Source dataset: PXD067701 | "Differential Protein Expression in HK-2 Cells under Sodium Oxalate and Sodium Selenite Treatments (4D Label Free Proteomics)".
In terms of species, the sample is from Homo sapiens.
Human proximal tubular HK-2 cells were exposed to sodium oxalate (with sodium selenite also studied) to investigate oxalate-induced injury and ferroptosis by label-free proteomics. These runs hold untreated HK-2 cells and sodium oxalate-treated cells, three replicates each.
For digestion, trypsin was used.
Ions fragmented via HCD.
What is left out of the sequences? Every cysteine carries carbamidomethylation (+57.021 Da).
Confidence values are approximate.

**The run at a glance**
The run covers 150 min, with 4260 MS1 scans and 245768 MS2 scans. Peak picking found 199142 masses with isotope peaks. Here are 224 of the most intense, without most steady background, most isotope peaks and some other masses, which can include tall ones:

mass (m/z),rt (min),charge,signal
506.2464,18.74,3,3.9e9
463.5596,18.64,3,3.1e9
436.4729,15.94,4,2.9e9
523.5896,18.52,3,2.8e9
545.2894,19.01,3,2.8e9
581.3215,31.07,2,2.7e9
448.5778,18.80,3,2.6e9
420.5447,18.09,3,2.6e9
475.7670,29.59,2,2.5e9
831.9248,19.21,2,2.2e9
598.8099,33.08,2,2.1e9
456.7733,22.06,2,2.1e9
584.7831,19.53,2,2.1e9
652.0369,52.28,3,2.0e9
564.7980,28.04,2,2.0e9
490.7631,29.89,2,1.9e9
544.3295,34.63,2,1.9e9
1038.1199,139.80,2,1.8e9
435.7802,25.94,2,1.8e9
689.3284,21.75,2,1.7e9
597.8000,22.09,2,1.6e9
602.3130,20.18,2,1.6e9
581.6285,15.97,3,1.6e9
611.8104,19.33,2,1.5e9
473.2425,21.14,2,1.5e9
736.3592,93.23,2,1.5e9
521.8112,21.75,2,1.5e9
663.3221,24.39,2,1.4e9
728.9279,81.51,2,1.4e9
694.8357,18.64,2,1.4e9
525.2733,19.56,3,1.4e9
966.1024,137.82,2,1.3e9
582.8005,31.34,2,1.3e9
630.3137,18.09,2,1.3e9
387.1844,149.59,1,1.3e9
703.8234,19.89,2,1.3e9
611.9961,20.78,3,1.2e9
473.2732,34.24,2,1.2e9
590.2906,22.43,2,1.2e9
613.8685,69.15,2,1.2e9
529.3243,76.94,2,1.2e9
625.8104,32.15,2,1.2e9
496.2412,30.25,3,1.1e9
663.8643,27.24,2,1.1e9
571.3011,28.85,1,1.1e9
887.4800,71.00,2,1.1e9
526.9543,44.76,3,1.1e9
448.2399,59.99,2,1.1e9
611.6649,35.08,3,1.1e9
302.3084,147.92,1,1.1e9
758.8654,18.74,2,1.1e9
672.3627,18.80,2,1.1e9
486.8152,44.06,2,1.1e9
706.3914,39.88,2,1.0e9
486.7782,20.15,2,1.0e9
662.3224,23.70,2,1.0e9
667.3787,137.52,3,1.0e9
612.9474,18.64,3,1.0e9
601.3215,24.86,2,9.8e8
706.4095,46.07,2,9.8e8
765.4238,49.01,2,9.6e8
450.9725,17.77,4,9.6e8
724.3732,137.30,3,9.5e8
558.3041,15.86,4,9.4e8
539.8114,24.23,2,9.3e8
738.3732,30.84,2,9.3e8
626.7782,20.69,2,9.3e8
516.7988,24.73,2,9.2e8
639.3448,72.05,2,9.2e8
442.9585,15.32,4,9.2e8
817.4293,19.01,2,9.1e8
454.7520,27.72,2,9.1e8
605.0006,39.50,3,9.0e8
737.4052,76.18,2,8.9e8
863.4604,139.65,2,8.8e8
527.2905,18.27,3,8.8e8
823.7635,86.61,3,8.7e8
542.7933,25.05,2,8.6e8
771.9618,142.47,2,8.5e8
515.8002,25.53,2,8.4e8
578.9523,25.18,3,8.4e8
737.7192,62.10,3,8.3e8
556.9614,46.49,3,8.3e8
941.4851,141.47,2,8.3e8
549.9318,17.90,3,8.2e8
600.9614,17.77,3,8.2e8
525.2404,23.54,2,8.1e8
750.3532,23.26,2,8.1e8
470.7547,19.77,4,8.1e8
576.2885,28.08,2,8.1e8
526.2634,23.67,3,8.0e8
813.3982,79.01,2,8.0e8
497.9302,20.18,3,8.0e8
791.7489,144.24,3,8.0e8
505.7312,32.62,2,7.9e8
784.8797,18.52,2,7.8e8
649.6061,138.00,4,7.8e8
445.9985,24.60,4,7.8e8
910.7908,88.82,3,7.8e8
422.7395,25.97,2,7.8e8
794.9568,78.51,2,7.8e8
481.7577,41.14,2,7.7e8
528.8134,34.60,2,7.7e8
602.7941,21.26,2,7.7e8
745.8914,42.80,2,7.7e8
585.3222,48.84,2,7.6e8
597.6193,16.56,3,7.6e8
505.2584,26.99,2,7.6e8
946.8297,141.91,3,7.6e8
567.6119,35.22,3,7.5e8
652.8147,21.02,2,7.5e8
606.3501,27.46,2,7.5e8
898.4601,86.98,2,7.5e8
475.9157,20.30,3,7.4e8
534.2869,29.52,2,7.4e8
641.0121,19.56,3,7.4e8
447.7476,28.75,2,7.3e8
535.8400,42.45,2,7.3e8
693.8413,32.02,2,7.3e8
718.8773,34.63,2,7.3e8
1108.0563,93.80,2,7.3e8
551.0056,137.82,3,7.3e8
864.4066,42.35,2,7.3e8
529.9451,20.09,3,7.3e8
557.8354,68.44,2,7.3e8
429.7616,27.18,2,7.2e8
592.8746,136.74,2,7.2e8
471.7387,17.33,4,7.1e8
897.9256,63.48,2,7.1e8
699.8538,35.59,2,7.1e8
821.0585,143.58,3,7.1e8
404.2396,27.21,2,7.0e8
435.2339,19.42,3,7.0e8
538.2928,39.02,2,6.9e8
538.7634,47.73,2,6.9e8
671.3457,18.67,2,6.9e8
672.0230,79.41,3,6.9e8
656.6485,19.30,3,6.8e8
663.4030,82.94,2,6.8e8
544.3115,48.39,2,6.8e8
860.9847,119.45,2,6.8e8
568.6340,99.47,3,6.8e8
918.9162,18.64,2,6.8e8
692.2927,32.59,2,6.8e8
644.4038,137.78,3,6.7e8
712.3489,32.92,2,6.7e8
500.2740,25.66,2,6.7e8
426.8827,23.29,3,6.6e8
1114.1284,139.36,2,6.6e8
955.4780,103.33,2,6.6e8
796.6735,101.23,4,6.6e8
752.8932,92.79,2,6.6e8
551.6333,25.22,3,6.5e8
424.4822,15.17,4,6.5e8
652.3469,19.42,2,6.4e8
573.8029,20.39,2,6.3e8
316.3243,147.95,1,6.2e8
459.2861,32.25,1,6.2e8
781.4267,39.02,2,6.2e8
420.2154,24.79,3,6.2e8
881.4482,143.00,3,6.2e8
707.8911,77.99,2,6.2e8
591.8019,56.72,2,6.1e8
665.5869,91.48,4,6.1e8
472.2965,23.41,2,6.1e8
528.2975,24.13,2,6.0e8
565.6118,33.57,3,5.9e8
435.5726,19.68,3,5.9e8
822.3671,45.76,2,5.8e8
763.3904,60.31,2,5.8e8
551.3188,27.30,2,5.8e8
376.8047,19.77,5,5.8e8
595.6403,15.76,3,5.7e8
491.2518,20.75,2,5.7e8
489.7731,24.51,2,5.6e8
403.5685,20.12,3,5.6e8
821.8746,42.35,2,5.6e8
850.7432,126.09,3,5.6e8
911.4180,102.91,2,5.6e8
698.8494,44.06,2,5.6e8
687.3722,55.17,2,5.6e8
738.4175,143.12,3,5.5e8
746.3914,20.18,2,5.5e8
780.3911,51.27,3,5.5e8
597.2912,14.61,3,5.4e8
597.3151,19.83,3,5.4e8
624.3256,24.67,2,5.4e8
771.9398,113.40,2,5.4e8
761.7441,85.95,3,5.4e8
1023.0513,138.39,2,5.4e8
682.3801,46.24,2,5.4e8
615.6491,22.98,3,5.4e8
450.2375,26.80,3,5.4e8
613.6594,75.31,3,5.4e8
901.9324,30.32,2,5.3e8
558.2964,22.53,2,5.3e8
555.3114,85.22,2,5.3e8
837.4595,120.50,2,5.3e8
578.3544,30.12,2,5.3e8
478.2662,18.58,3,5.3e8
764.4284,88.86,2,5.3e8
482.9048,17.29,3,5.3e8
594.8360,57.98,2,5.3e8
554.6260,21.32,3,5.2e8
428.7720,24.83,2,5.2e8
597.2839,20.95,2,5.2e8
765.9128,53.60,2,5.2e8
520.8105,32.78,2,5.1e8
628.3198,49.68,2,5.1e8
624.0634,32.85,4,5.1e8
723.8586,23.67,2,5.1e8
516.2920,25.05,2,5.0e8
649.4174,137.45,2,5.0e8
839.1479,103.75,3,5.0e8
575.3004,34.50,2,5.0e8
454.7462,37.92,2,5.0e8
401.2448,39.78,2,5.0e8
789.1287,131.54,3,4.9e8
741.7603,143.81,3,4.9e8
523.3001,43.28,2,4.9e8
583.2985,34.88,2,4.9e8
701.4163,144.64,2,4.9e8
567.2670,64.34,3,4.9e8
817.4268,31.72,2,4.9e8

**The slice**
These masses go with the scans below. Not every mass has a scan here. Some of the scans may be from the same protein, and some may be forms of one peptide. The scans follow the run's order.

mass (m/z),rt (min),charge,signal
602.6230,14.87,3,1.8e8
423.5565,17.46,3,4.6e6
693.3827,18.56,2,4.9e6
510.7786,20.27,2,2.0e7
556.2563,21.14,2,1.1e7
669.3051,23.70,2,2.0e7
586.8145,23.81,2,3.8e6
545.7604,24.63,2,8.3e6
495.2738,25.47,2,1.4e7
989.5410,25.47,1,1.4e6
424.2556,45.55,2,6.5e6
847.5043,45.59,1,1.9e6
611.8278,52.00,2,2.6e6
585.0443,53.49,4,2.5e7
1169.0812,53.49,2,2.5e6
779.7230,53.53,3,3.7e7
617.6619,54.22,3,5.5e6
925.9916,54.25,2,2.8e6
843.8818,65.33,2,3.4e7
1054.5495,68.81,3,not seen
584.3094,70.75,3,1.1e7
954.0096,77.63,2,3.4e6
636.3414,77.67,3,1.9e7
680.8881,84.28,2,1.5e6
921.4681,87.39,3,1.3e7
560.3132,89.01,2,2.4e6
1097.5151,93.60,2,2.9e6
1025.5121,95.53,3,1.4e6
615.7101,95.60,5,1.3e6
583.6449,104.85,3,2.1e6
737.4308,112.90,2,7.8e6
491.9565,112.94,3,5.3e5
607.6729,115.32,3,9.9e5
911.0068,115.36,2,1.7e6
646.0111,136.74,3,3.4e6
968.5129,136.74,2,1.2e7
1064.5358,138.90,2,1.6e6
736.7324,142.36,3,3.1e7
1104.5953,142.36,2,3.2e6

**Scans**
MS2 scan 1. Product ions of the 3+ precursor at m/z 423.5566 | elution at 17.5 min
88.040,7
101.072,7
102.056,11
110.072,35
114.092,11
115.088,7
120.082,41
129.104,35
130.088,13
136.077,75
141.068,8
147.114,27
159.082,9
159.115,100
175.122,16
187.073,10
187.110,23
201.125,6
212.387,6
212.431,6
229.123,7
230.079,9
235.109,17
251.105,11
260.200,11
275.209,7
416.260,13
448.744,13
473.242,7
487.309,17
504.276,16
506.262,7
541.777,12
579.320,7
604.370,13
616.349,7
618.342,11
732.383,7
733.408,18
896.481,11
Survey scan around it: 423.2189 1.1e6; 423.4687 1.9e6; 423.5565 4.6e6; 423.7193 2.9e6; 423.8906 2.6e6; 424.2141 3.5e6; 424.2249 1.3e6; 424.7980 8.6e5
Hits:
1) SVADYEETVKK - 99%
From: Alpha-aminoadipic semialdehyde dehydrogenase (ALDH7A1, P49419)
Annotation: 88.040 is D immonium | 102.056 is E immonium | 129.104 is y1-18 | 130.088 is y1-17 | 136.077 is Y immonium | 147.114 is y1 | 159.115 is a2 | 187.073 is internal-AD | 187.110 is b2 | 201.125 is internal-TV | 275.209 is y2 | 448.744 is y7^2 | 506.262 is y8^2 | 541.777 is y9^2 | 604.370 is y5 | 733.408 is y6 | 896.481 is y7

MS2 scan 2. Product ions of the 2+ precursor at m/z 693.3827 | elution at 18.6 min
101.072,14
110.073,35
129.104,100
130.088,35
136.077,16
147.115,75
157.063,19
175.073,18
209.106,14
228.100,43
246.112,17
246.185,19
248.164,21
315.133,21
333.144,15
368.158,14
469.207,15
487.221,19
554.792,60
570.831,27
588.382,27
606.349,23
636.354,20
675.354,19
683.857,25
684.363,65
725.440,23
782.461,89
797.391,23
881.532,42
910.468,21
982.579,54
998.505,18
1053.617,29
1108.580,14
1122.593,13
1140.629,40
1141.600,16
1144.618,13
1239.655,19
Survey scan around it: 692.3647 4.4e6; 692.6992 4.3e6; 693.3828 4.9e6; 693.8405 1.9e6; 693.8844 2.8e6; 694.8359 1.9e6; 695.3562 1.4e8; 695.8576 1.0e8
Hits:
1) SSASATVGHGLTAVK - 99%
From: Protein NOXP20 (FAM114A1, Q8IWE2)
Annotation: 110.073 is H immonium | 129.104 is y1-18 | 130.088 is y1-17 | 147.115 is y1 | 157.063 is b2-18 | 175.073 is b2 | 228.100 is b3-18 | 246.112 is b3 | 246.185 is y2 | 315.133 is b4-18 | 333.144 is b4 | 487.221 is b6-18 | 570.831 is y12^2 | 588.382 is y6 | 606.349 is y13^2 | 725.440 is y7 | 782.461 is y8 | 881.532 is y9 | 982.579 is y10 | 1053.617 is y11 | 1239.655 is b14

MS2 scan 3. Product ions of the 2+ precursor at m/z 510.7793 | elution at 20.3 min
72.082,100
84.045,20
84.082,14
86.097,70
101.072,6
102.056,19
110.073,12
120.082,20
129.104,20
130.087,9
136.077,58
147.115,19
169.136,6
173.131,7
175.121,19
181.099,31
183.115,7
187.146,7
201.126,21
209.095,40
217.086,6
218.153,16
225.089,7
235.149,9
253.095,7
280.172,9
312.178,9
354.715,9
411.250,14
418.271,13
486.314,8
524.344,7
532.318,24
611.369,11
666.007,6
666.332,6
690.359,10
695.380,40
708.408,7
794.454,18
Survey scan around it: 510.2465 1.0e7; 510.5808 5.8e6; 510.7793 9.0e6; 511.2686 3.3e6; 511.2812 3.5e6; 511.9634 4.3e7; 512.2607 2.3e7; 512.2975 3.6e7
Hits:
1) EPVYNSLAK - 99%
From: Protein disulfide-isomerase A4 (PDIA4, P13667)
Annotation: 72.082 is V immonium | 84.045 is E-18 immonium | 84.082 is K-17 immonium | 86.097 is L/I immonium | 102.056 is a1 | 129.104 is y1-18 | 130.087 is y1-17 | 136.077 is Y immonium | 147.115 is y1 | 201.126 is y2-17 | 209.095 is b2-18 | 218.153 is y2 | 418.271 is y4 | 532.318 is y5 | 695.380 is y6 | 794.454 is y7

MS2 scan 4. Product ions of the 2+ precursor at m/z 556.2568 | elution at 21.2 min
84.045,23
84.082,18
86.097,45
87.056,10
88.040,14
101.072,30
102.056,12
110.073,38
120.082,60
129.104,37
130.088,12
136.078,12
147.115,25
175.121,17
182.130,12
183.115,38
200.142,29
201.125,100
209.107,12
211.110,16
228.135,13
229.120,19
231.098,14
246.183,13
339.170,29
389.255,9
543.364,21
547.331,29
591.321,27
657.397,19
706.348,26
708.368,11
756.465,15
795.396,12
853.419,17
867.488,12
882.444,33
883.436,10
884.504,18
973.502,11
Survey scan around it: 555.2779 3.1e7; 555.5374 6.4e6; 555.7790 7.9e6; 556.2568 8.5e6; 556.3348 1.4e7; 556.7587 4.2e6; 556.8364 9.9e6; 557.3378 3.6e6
Hits:
1) EEFDSDTLR - 85%
2) anything else - 15%
From: Protein disulfide-isomerase A4 (PDIA4, P13667)
Annotation: 84.045 is E-18 immonium | 86.097 is L/I immonium | 88.040 is D immonium | 102.056 is a1 | 120.082 is F immonium | 175.121 is y1 | 231.098 is a2 | 389.255 is y3 | 591.321 is y5 | 706.348 is y6 | 853.419 is y7

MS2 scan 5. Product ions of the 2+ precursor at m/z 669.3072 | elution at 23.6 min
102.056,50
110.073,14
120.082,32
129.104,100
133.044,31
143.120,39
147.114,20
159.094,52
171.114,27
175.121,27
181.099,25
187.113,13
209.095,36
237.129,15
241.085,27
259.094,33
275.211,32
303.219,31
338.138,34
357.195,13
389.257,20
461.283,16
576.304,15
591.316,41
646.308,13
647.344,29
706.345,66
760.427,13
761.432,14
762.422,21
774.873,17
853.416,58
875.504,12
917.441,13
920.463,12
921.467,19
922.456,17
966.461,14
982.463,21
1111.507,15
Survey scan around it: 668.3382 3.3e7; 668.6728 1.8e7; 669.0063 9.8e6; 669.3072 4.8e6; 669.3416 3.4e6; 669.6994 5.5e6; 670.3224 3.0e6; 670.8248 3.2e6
Against scan 4, the neutral mass is about 226.10 Da heavier. The peaks in common include that scan's y1, y3, y5, y6 and y7.
Hits:
1) EPEEFDSDTLR - 99%
From: Protein disulfide-isomerase A4 (PDIA4, P13667)
Annotation: 102.056 is a1 | 120.082 is F immonium | 175.121 is y1 | 209.095 is b2-18 | 338.138 is b3-18 | 389.257 is y3 | 591.316 is y5 | 706.345 is y6 | 853.416 is y7 | 982.463 is y8 | 1111.507 is y9

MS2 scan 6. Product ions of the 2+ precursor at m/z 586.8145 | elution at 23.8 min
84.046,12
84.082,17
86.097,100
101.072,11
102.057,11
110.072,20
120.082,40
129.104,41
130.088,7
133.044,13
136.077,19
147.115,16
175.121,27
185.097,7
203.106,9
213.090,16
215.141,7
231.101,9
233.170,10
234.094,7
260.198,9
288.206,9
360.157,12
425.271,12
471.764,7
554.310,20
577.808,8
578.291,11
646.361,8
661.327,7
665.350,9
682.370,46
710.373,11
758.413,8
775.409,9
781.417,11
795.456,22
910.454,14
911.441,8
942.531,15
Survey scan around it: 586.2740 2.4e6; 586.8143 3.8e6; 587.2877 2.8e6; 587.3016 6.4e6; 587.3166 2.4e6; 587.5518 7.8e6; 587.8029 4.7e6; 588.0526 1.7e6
Hits:
1) ETFIQEHLR - 99%
From: CD151 antigen (CD151, P48509)
Annotation: 84.046 is E-18 immonium | 86.097 is L/I immonium | 101.072 is Q immonium | 102.057 is a1 | 110.072 is H immonium | 120.082 is F immonium | 175.121 is y1 | 203.106 is a2 | 213.090 is b2-18 | 231.101 is b2 | 288.206 is y2 | 360.157 is b3-18 | 425.271 is y3 | 471.764 is y7^2 | 554.310 is y4 | 577.808 is precursor-18^2 | 665.350 is y5-17 | 682.370 is y5 | 795.456 is y6 | 942.531 is y7

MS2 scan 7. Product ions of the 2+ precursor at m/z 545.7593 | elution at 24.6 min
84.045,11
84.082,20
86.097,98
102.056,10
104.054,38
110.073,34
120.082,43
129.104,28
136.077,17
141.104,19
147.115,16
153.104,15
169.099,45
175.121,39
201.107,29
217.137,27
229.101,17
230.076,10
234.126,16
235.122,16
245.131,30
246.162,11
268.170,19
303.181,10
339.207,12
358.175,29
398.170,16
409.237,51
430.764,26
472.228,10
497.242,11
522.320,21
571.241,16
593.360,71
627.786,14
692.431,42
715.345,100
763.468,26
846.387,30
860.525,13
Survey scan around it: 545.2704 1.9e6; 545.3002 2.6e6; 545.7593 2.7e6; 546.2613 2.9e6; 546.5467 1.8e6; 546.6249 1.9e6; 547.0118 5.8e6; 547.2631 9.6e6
Hits:
1) FPMPNEEAR - 55%
2) anything else - 45%
From: 26S proteasome regulatory subunit 6A (PSMC3, P17980), if the peptide is right
Annotation: 84.045 is E-18 immonium | 102.056 is E immonium | 104.054 is M immonium | 120.082 is F immonium | 175.121 is y1 | 217.137 is a2 | 245.131 is b2 | 246.162 is y2 | 358.175 is y6^2 | 472.228 is y8^2 | 715.345 is y6 | 846.387 is y7

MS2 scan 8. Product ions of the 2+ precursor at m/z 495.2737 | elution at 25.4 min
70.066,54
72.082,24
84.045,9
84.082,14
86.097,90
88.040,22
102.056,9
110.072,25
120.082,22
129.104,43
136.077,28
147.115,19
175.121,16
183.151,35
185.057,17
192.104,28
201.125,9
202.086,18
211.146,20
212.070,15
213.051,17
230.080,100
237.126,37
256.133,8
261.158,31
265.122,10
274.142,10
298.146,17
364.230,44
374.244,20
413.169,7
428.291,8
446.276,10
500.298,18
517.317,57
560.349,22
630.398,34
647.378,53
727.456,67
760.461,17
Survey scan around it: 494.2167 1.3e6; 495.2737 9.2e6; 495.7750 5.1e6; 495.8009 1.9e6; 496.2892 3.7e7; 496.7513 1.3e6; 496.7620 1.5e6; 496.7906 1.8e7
Hits:
1) DNISSVLNK - 99%
From: UTP--glucose-1-phosphate uridylyltransferase (UGP2, Q16851)
Annotation: 72.082 is V immonium | 84.082 is K-17 immonium | 86.097 is L/I immonium | 88.040 is a1 | 129.104 is y1-18 | 147.115 is y1 | 201.125 is internal-IS | 202.086 is a2 | 212.070 is b2-18 | 213.051 is b2-17 | 230.080 is b2 | 256.133 is internal-SSV-18 | 261.158 is y2 | 274.142 is internal-SSV | 374.244 is y3 | 413.169 is b4-17 | 560.349 is y5 | 647.378 is y6 | 760.461 is y7

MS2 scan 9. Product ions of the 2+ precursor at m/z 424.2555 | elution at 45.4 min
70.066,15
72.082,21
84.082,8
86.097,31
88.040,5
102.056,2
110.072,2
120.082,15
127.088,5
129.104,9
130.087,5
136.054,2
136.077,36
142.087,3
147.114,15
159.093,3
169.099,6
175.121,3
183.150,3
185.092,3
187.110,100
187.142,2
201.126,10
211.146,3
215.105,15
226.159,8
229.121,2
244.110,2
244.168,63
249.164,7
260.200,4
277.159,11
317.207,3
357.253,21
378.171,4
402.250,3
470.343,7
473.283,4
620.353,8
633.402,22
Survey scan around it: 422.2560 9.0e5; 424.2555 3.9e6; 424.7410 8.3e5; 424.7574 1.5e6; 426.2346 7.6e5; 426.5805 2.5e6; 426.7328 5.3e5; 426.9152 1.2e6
Hits:
1) DVYLLPK - 98%
From: S-adenosylhomocysteine hydrolase-like protein 1 (AHCYL1, O43865) (or a close relative)
Annotation: 70.066 is P immonium | 72.082 is V immonium | 84.082 is K-17 immonium | 86.097 is L/I immonium | 88.040 is a1 | 129.104 is y1-18 | 130.087 is y1-17 | 136.077 is Y immonium | 147.114 is y1 | 183.150 is internal-LP-28 | 187.110 is a2 | 211.146 is internal-LP | 215.105 is b2 | 226.159 is y2-18 | 244.168 is y2 | 249.164 is internal-YL-28 | 277.159 is internal-YL | 317.207 is y5^2 | 357.253 is y3 | 378.171 is b3 | 470.343 is y4 | 633.402 is y5

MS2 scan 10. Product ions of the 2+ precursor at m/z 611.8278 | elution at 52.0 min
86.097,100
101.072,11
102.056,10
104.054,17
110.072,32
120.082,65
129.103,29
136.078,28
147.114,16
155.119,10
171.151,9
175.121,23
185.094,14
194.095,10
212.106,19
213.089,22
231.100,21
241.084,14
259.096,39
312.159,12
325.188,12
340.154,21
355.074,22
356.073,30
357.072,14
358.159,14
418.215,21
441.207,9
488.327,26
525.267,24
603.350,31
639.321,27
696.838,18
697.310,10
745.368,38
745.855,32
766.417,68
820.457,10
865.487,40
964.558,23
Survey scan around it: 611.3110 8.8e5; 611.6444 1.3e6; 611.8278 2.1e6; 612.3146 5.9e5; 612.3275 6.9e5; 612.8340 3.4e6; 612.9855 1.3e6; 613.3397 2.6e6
Hits:
1) EEVVYDLSIR - 99%
From: Translin (TSN, Q15631)
Annotation: 86.097 is L/I immonium | 102.056 is a1 | 136.078 is Y immonium | 175.121 is y1 | 231.100 is a2 | 241.084 is b2-18 | 259.096 is b2 | 340.154 is b3-18 | 358.159 is b3 | 488.327 is y4 | 603.350 is y5 | 766.417 is y6 | 865.487 is y7 | 964.558 is y8

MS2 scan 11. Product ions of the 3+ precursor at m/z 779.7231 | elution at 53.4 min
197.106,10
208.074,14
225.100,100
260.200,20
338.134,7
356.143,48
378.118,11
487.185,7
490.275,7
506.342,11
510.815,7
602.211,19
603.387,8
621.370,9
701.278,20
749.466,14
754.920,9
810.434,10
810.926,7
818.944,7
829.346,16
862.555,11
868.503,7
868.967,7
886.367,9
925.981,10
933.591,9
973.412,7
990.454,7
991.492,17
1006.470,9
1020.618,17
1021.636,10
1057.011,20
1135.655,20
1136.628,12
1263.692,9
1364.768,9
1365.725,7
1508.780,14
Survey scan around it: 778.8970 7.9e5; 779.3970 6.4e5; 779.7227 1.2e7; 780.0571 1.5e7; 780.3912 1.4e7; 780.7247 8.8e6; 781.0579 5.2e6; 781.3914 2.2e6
Hits:
1) SHMMDVQGSTQDSAIKDFVLK - 99%
From: Protein disulfide-isomerase A4 (PDIA4, P13667)
Annotation: 197.106 is a2 | 225.100 is b2 | 260.200 is y2 | 338.134 is b3-18 | 356.143 is b3 | 378.118 is internal-MMD | 487.185 is b4 | 490.275 is internal-KDFV | 506.342 is y4 | 510.815 is y9^2 | 602.211 is b5 | 621.370 is y5 | 701.278 is b6 | 749.466 is y6 | 754.920 is y14^2 | 810.434 is y15-17^2 | 818.944 is y15^2 | 829.346 is b7 | 862.555 is y7 | 886.367 is b8 | 925.981 is y17^2 | 933.591 is y8 | 973.412 is b9 | 991.492 is y18^2 | 1020.618 is y9 | 1057.011 is y19^2 | 1135.655 is y10 | 1263.692 is y11 | 1364.768 is y12

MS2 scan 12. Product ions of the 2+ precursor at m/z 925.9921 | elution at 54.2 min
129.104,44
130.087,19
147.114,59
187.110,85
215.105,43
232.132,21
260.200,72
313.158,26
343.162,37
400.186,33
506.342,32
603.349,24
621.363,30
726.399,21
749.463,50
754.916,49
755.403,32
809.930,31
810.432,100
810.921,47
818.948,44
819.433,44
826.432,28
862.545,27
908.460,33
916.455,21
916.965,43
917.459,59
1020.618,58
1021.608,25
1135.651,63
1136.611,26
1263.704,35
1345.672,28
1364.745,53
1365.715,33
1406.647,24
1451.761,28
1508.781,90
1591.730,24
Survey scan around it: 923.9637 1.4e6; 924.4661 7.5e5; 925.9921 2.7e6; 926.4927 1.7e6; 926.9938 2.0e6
Compared with scan 11, the neutral mass is about 486.18 Da lighter. Recurring here: scan 11's y6, y7, y9, y10, y11, y12, y14^2 and y15^2. Moved by the same mass: scan 11's b6 to 215.105 (b2 here), b7 to 343.162 (b3 here), b8 to 400.186 (b4 here).
Hits:
1) DVQGSTQDSAIKDFVLK - 99%
From: Protein disulfide-isomerase A4 (PDIA4, P13667)
Annotation: 129.104 is y1-18 | 130.087 is y1-17 | 147.114 is y1 | 187.110 is a2 | 215.105 is b2 | 260.200 is y2 | 343.162 is b3 | 400.186 is b4 | 506.342 is y4 | 603.349 is y5-18 | 621.363 is y5 | 726.399 is y13^2 | 749.463 is y6 | 754.916 is y14^2 | 809.930 is y15-18^2 | 810.432 is y15-17^2 | 818.948 is y15^2 | 862.545 is y7 | 916.965 is precursor-18^2 | 917.459 is precursor-17^2 | 1020.618 is y9 | 1135.651 is y10 | 1263.704 is y11 | 1364.745 is y12 | 1451.761 is y13 | 1508.781 is y14

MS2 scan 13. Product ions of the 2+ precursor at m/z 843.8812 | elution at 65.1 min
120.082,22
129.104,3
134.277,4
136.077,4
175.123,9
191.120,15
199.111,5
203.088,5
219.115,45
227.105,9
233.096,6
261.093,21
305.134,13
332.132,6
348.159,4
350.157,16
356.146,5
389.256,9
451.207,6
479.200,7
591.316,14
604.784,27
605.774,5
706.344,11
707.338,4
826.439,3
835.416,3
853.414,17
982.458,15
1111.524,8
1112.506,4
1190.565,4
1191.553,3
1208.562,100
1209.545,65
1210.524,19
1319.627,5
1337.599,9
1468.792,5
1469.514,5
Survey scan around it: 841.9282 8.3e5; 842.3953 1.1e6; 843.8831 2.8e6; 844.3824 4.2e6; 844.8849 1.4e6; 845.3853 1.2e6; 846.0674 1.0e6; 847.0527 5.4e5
Against scan 5, the neutral mass is about 349.15 Da heavier. Shared peaks include scan 5's y1, y3, y5, y6, y7 and y8.
Hits:
1) FAMEPEEFDSDTLR - 99%
From: Protein disulfide-isomerase A4 (PDIA4, P13667)
Annotation: 120.082 is F immonium | 175.123 is y1 | 191.120 is a2 | 199.111 is internal-EP-28 | 203.088 is internal-AM | 219.115 is b2 | 227.105 is internal-EP | 233.096 is internal-ME-28 | 261.093 is internal-ME | 332.132 is internal-AME | 350.157 is b3 | 389.256 is y3 | 451.207 is a4 | 479.200 is b4 | 591.316 is y5 | 604.784 is y10^2 | 706.344 is y6 | 853.414 is y7 | 982.458 is y8 | 1208.562 is y10 | 1337.599 is y11

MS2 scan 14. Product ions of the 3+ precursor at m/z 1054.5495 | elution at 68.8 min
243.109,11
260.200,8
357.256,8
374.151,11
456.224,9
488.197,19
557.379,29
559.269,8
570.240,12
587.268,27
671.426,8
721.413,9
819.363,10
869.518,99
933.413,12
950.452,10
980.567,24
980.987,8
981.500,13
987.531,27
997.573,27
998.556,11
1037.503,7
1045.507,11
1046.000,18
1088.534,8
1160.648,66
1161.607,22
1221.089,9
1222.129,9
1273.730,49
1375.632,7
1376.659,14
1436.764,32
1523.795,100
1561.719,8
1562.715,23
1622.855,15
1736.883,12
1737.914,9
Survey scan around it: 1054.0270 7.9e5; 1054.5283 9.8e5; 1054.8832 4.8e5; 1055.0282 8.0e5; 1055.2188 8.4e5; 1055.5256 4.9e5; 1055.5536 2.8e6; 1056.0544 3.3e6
Hits: not identified

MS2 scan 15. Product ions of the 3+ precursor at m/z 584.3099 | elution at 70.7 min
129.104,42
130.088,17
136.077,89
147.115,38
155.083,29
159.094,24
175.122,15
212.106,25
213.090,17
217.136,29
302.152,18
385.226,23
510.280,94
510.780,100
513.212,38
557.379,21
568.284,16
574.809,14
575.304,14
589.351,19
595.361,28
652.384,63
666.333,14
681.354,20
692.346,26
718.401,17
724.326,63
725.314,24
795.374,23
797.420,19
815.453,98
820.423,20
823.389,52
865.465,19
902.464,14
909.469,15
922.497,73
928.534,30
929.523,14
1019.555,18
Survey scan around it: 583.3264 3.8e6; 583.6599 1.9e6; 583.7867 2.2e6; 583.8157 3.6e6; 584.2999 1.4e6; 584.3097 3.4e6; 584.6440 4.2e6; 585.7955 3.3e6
Hits:
1) NPWDPNVLYGPLHTK - 99%
From: Alpha-aminoadipic semialdehyde dehydrogenase (ALDH7A1, P49419)
Annotation: 129.104 is y1-18 | 130.088 is y1-17 | 136.077 is Y immonium | 147.115 is y1 | 155.083 is internal-GP | 159.094 is W immonium | 212.106 is b2 | 213.090 is internal-DP | 385.226 is y3 | 513.212 is b4 | 595.361 is y5 | 652.384 is y6 | 724.326 is b6 | 815.453 is y7 | 823.389 is b7 | 928.534 is y8

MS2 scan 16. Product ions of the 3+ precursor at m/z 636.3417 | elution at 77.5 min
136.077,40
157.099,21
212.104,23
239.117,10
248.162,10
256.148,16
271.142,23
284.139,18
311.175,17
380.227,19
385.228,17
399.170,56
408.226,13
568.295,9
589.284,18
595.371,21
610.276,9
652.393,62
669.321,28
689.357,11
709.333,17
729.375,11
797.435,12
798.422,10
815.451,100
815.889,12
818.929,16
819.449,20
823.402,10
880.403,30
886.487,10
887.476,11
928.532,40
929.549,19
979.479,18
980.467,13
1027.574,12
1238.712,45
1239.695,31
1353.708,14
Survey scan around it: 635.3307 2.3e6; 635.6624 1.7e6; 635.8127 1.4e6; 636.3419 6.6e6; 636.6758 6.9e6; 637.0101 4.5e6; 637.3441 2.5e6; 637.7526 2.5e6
Against scan 15, the neutral mass is about 156.10 Da heavier. The peaks in common include scan 15's y3, y5, y6, y7 and y8. Moved by the same mass: that scan's b6 to 880.403 (b8 here), b7 to 979.479 (b9 here).
Hits:
1) VGNPWDPNVLYGPLHTK - 99%
From: Alpha-aminoadipic semialdehyde dehydrogenase (ALDH7A1, P49419)
Annotation: 136.077 is Y immonium | 157.099 is b2 | 212.104 is internal-NP | 239.117 is internal-HT | 248.162 is y2 | 256.148 is internal-PW-28 | 271.142 is b3 | 284.139 is internal-PW | 311.175 is internal-PNV | 385.228 is y3 | 399.170 is internal-PWD | 408.226 is y7^2 | 595.371 is y5 | 652.393 is y6 | 709.333 is internal-PWDPNV | 797.435 is y7-18 | 798.422 is y7-17 | 815.451 is y7 | 818.929 is y14^2 | 880.403 is b8 | 928.532 is y8 | 979.479 is b9 | 1238.712 is y11 | 1353.708 is y12

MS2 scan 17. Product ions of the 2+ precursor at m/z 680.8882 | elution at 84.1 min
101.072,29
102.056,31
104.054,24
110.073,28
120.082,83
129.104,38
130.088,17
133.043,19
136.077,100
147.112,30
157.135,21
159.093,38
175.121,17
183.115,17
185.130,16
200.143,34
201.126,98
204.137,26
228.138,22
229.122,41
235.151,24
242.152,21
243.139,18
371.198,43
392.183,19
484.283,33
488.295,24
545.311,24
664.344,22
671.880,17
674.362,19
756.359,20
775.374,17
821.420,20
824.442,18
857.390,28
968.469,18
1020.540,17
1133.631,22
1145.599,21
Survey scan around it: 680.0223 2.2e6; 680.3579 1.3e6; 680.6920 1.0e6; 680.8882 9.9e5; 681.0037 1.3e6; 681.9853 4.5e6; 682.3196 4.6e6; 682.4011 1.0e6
Hits:
1) QVLGSLVSLEMGK - 70%
2) anything else - 30%
From: Alpha-aminoadipic semialdehyde dehydrogenase (ALDH7A1, P49419), if the peptide is right
Annotation: 101.072 is a1 | 102.056 is E immonium | 104.054 is M immonium | 129.104 is y1-18 | 130.088 is y1-17 | 147.112 is y1 | 200.143 is a2 | 204.137 is y2 | 228.138 is b2 | 664.344 is y6 | 671.880 is precursor-18^2 | 1020.540 is y10 | 1133.631 is y11

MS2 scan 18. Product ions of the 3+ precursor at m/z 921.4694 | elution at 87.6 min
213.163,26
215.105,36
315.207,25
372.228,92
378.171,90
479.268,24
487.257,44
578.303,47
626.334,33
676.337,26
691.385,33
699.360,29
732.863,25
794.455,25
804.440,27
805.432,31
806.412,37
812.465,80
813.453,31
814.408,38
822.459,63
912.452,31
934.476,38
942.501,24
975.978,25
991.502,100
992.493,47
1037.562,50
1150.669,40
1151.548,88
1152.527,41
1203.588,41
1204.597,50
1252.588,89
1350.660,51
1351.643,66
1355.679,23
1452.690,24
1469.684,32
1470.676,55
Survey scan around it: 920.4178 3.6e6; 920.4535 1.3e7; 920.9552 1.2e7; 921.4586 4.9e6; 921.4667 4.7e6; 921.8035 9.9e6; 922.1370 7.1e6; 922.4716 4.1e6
Hits:
1) VLEDNKLPGAICSLTCGGADIGTAMAK - 90%
From: Alpha-aminoadipic semialdehyde dehydrogenase (ALDH7A1, P49419)
Annotation: 213.163 is b2 | 578.303 is y6 | 691.385 is y7 | 699.360 is b6 | 794.455 is b7-18 | 806.412 is y8 | 812.465 is b7 | 934.476 is y10 | 975.978 is y20^2 | 991.502 is y11 | 1037.562 is b10 | 1150.669 is b11 | 1151.548 is y12 | 1252.588 is y13 | 1452.690 is y15

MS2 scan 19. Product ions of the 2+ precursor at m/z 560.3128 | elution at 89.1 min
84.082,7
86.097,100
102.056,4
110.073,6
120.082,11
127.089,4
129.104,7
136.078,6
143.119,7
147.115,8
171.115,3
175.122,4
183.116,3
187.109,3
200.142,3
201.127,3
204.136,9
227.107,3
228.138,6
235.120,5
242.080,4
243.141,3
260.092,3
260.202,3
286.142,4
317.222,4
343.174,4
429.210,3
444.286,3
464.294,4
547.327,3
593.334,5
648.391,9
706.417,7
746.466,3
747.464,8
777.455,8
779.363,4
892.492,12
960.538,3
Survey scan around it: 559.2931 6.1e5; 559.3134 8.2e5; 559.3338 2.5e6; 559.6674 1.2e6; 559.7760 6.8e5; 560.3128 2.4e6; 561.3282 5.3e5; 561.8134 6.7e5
Hits:
1) GGLDALEFIGK - 99%
From: Protein NOXP20 (FAM114A1, Q8IWE2) (or a close relative)
Annotation: 84.082 is K-17 immonium | 86.097 is L/I immonium | 102.056 is E immonium | 120.082 is F immonium | 129.104 is y1-18 | 143.119 is internal-GL-28 | 147.115 is y1 | 171.115 is internal-GL | 187.109 is y2-17 | 200.142 is a3 | 204.136 is y2 | 228.138 is b3 | 286.142 is internal-GLD | 317.222 is y3 | 464.294 is y4 | 593.334 is y5 | 706.417 is y6 | 777.455 is y7 | 892.492 is y8

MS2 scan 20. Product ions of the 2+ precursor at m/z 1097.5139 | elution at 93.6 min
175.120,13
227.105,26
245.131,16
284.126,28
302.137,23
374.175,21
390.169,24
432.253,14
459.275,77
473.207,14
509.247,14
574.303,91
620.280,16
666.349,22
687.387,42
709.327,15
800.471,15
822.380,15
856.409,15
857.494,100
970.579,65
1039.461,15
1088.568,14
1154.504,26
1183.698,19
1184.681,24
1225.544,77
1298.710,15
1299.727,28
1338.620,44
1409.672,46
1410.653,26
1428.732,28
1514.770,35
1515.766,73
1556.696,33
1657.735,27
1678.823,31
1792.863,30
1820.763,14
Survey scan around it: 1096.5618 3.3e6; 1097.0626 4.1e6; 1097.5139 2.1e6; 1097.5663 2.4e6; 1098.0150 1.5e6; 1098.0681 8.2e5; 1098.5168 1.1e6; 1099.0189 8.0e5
Hits:
1) FPEYTFAIADEEDYAGEVK - 99%
From: Protein disulfide-isomerase A4 (PDIA4, P13667)
Annotation: 245.131 is b2 | 374.175 is b3 | 390.169 is internal-PEY | 432.253 is y4 | 620.280 is b5-18 | 666.349 is y6 | 709.327 is internal-PEYTFA | 856.409 is b7 | 1039.461 is y9 | 1154.504 is y10 | 1225.544 is y11 | 1338.620 is y12 | 1409.672 is y13 | 1556.696 is y14 | 1657.735 is y15

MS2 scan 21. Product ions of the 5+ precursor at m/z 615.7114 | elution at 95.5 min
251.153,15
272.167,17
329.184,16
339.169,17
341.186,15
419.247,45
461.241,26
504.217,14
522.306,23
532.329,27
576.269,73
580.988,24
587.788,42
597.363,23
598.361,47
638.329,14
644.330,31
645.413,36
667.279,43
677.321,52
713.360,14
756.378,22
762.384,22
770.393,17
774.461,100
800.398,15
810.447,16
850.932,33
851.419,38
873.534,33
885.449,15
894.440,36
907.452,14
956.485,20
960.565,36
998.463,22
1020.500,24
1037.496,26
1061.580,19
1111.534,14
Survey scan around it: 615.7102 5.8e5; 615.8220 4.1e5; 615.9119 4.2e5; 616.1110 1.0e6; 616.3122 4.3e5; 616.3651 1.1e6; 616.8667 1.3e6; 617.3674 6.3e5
Hits:
1) KMDEYVASLHLPSFDAHLTELTDDQAK - 90%
From: S-adenosylhomocysteine hydrolase-like protein 1 (AHCYL1, O43865)
Annotation: 329.184 is y3-17 | 461.241 is y4 | 504.217 is b4 | 576.269 is y5 | 587.788 is b10^2 | 644.330 is b11^2 | 667.279 is b5 | 677.321 is y6 | 762.384 is b20^3 | 770.393 is y21^3 | 894.440 is y16^2 | 1020.500 is y9 | 1037.496 is b9

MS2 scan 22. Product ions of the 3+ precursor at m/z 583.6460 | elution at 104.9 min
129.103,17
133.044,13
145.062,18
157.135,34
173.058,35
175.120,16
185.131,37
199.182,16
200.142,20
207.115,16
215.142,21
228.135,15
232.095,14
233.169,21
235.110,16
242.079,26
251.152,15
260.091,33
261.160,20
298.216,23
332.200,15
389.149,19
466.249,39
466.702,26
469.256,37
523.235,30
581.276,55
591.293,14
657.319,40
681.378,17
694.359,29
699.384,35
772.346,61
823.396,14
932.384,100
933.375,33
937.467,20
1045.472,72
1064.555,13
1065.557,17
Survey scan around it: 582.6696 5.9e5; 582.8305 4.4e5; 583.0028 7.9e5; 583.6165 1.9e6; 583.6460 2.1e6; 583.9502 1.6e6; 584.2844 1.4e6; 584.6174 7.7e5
Hits:
1) LHISTFINELDSGFR - 99%
From: Translin (TSN, Q15631)
Annotation: 175.120 is y1 | 251.152 is b2 | 466.249 is y4 | 581.276 is y5 | 681.378 is b6-18 | 694.359 is y6 | 699.384 is b6 | 823.396 is y7

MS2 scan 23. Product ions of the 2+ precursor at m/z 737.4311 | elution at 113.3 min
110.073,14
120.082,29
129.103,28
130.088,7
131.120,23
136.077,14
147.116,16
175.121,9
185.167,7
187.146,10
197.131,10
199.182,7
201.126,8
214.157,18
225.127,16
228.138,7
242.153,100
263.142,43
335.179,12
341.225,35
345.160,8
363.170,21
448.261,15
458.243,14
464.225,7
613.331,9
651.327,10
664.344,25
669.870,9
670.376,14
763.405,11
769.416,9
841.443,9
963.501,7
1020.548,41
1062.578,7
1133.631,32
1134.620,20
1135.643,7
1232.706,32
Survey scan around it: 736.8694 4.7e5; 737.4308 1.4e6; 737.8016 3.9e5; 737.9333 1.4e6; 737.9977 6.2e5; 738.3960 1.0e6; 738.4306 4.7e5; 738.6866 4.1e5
Hits:
1) IQVLGSLVSLEMGK - 99%
From: Alpha-aminoadipic semialdehyde dehydrogenase (ALDH7A1, P49419)
Annotation: 129.103 is y1-18 | 130.088 is y1-17 | 147.116 is y1 | 201.126 is internal-SL | 214.157 is a2 | 225.127 is b2-17 | 228.138 is internal-QV | 242.153 is b2 | 335.179 is y3 | 341.225 is b3 | 464.225 is y4 | 664.344 is y6 | 763.405 is y7 | 963.501 is y9 | 1020.548 is y10 | 1133.631 is y11 | 1232.706 is y12

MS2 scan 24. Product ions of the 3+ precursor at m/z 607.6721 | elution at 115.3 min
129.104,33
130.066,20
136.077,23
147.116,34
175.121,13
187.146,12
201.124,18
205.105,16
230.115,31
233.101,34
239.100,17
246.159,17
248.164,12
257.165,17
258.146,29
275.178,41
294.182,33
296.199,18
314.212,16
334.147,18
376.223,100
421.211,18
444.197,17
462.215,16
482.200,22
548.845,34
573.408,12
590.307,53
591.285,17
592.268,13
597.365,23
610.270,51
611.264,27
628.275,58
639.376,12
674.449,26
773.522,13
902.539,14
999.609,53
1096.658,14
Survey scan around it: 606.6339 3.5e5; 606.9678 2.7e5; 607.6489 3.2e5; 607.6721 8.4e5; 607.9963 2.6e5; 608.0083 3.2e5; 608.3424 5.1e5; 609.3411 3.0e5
Hits:
1) QPDWTPPPEVTLVLTK - 99%
From: Protein disulfide-isomerase A4 (PDIA4, P13667)
Annotation: 129.104 is y1-18 | 147.116 is y1 | 248.164 is y2 | 296.199 is internal-VTL-18 | 314.212 is internal-VTL | 421.211 is internal-PPPE | 548.845 is y10^2 | 573.408 is y5 | 597.365 is y11^2 | 610.270 is b5-18 | 628.275 is b5 | 639.376 is y12-17^2 | 674.449 is y6 | 773.522 is y7 | 902.539 is y8 | 999.609 is y9 | 1096.658 is y10

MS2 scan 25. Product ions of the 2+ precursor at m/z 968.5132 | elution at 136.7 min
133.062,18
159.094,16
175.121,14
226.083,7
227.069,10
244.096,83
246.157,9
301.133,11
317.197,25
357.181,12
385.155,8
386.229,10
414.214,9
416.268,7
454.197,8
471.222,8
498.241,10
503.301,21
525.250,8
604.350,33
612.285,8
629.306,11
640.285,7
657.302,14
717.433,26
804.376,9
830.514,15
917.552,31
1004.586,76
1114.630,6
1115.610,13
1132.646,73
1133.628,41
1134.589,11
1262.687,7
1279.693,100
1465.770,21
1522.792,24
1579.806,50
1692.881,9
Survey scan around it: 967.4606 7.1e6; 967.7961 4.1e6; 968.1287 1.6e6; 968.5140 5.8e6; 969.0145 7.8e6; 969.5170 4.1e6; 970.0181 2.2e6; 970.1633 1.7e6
Hits:
1) DQLGGWFQSSLLTSVAAR - 99%
From: Isoleucine--tRNA ligase, mitochondrial (IARS2, Q9NSE4)
Annotation: 159.094 is W immonium | 175.121 is y1 | 226.083 is b2-18 | 227.069 is b2-17 | 244.096 is b2 | 246.157 is y2 | 301.133 is internal-GGW | 317.197 is y3 | 357.181 is b3 | 416.268 is y4 | 454.197 is b5-17 | 471.222 is b5 | 503.301 is y5 | 604.350 is y6 | 629.306 is a6 | 640.285 is b6-17 | 657.302 is b6 | 717.433 is y7 | 804.376 is b7 | 830.514 is y8 | 917.552 is y9 | 1004.586 is y10 | 1114.630 is y11-18 | 1115.610 is y11-17 | 1132.646 is y11 | 1262.687 is y12-17 | 1279.693 is y12 | 1465.770 is y13 | 1522.792 is y14 | 1579.806 is y15 | 1692.881 is y16

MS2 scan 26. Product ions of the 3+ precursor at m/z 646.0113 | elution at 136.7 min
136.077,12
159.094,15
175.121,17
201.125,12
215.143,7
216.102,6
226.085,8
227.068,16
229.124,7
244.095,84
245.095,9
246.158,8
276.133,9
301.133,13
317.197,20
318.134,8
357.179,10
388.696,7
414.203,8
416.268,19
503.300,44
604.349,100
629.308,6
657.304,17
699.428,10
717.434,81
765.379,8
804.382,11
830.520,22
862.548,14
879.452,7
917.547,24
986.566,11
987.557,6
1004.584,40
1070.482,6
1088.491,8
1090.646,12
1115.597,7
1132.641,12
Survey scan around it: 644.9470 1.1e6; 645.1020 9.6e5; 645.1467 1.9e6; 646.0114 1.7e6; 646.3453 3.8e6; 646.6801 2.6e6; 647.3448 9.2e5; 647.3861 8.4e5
Same neutral mass as scan 25, in a different charge state and at about the same time. Shared peaks include that scan's y4, y5, y6, y7, y8, y9, y10 and y11.
Hits:
1) DQLGGWFQSSLLTSVAAR - 99%
From: Isoleucine--tRNA ligase, mitochondrial (IARS2, Q9NSE4)
Annotation: 159.094 is W immonium | 175.121 is y1 | 201.125 is internal-SL | 215.143 is internal-LT | 216.102 is a2 | 226.085 is b2-18 | 227.068 is b2-17 | 244.095 is b2 | 246.158 is y2 | 301.133 is internal-GGW | 317.197 is y3 | 357.179 is b3 | 414.203 is b4 | 416.268 is y4 | 503.300 is y5 | 604.349 is y6 | 629.308 is a6 | 657.304 is b6 | 699.428 is y7-18 | 717.434 is y7 | 804.382 is b7 | 830.520 is y8 | 917.547 is y9 | 986.566 is y10-18 | 987.557 is y10-17 | 1004.584 is y10 | 1088.491 is b10-18 | 1132.641 is y11

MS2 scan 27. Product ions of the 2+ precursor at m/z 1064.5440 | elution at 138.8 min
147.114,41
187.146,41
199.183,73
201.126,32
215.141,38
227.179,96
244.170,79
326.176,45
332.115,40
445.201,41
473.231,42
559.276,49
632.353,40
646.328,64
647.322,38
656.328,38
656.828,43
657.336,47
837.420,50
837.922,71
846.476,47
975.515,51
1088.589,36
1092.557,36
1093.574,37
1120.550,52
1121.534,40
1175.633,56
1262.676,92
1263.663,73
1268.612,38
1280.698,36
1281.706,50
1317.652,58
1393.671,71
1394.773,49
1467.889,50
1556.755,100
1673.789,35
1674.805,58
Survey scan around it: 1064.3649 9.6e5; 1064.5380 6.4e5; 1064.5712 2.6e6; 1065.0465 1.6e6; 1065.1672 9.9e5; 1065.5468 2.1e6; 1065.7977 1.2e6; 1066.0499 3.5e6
Hits:
1) TIEEVYMSSIESLAEVTAR - 90%
From: Protein NOXP20 (FAM114A1, Q8IWE2)
Annotation: 187.146 is a2 | 215.141 is b2 | 326.176 is b3-18 | 473.231 is b4 | 846.476 is y8 | 975.515 is y9 | 1088.589 is y10 | 1175.633 is y11 | 1262.676 is y12 | 1556.755 is y14

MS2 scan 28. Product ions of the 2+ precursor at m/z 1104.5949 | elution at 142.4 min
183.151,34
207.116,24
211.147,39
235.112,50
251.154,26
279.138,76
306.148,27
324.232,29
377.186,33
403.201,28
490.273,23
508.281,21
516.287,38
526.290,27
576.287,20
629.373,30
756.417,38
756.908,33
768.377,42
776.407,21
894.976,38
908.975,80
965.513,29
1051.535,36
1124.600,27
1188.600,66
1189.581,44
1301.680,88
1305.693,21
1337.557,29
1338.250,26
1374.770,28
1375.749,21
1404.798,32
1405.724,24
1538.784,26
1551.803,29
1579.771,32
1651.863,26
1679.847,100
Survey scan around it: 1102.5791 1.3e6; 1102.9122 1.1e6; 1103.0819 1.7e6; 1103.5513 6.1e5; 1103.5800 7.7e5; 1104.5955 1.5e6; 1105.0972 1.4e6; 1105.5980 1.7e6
Hits:
1) SFAPILPHLAEEVFQHIPY - 98%
From: Isoleucine--tRNA ligase, mitochondrial (IARS2, Q9NSE4)
Annotation: 183.151 is internal-PI-28 | 207.116 is a2 | 211.147 is internal-PI | 235.112 is b2 | 251.154 is internal-HL | 279.138 is y2 | 306.148 is b3 | 324.232 is internal-PIL | 403.201 is b4 | 516.287 is b5 | 629.373 is b6 | 776.407 is b14^2 | 894.976 is y15-17^2 | 908.975 is b16^2 | 965.513 is b17^2 | 1305.693 is b12 | 1551.803 is b14 | 1579.771 is y13 | 1679.847 is b15

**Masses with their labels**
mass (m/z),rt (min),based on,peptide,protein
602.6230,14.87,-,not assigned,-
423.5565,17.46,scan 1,SVADYEETVKK,ALDH7A1
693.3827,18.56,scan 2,SSASATVGHGLTAVK,FAM114A1
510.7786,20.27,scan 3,EPVYNSLAK,PDIA4
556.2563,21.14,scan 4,EEFDSDTLR,PDIA4
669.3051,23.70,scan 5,EPEEFDSDTLR,PDIA4
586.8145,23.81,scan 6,ETFIQEHLR,CD151
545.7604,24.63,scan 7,FPMPNEEAR (uncertain),"PSMC3, if the peptide is right"
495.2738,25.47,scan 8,DNISSVLNK,UGP2
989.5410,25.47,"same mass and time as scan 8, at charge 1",DNISSVLNK,UGP2
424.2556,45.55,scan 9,DVYLLPK,AHCYL1 (or a close relative)
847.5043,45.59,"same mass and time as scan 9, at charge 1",DVYLLPK,AHCYL1 (or a close relative)
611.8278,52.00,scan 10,EEVVYDLSIR,TSN
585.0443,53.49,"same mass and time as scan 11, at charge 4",SHMMDVQGSTQDSAIKDFVLK,PDIA4
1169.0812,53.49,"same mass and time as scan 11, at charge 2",SHMMDVQGSTQDSAIKDFVLK,PDIA4
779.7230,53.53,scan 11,SHMMDVQGSTQDSAIKDFVLK,PDIA4
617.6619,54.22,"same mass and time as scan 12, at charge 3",DVQGSTQDSAIKDFVLK,PDIA4
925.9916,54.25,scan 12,DVQGSTQDSAIKDFVLK,PDIA4
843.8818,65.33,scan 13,FAMEPEEFDSDTLR,PDIA4
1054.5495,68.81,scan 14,not assigned,-
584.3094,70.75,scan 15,NPWDPNVLYGPLHTK,ALDH7A1
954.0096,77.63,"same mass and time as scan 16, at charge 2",VGNPWDPNVLYGPLHTK,ALDH7A1
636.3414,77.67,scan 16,VGNPWDPNVLYGPLHTK,ALDH7A1
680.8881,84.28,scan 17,QVLGSLVSLEMGK (uncertain),"ALDH7A1, if the peptide is right"
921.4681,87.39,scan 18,VLEDNKLPGAICSLTCGGADIGTAMAK,ALDH7A1
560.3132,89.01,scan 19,GGLDALEFIGK,FAM114A1 (or a close relative)
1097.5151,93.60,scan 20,FPEYTFAIADEEDYAGEVK,PDIA4
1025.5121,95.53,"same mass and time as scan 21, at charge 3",KMDEYVASLHLPSFDAHLTELTDDQAK,AHCYL1
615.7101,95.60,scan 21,KMDEYVASLHLPSFDAHLTELTDDQAK,AHCYL1
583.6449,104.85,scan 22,LHISTFINELDSGFR,TSN
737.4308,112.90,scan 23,IQVLGSLVSLEMGK,ALDH7A1
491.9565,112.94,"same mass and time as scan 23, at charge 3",IQVLGSLVSLEMGK,ALDH7A1
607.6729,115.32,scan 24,QPDWTPPPEVTLVLTK,PDIA4
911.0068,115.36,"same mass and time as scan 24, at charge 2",QPDWTPPPEVTLVLTK,PDIA4
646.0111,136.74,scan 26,DQLGGWFQSSLLTSVAAR,IARS2
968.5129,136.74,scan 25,DQLGGWFQSSLLTSVAAR,IARS2
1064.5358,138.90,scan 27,TIEEVYMSSIESLAEVTAR,FAM114A1
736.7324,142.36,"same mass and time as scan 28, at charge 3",SFAPILPHLAEEVFQHIPY,IARS2
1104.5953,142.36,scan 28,SFAPILPHLAEEVFQHIPY,IARS2

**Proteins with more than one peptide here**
- Scans 1, 15, 16, 18 and 23: 5 peptides of Alpha-aminoadipic semialdehyde dehydrogenase (ALDH7A1, P49419). These scans cover residues 84-94, 125-138, 237-263 and 359-375 of its 539 residues. Scan 17 may belong here too.
- Scans 2, 19 and 27: 3 peptides of Protein NOXP20 (FAM114A1, Q8IWE2). These scans cover residues 139-153, 226-236 and 439-457 of its 563 residues. 1 of the peptides could also come from a close relative.
- Scans 3, 4, 5, 11, 12, 13, 20 and 24: 8 peptides of Protein disulfide-isomerase A4 (PDIA4, P13667). These scans cover residues 169-184, 371-391, 445-463, 486-499 and 562-570 of its 645 residues.
- Scans 9 and 21: 2 peptides of S-adenosylhomocysteine hydrolase-like protein 1 (AHCYL1, O43865). These scans cover residues 480-513 of its 530 residues. 1 of the peptides could also come from a close relative.
- Scans 10 and 22: 2 peptides of Translin (TSN, Q15631). These scans cover residues 168-182 and 206-215 of its 228 residues.
- Scans 25, 26 and 28: 2 peptides of Isoleucine--tRNA ligase, mitochondrial (IARS2, Q9NSE4). These scans cover residues 626-643 and 833-851 of its 1012 residues.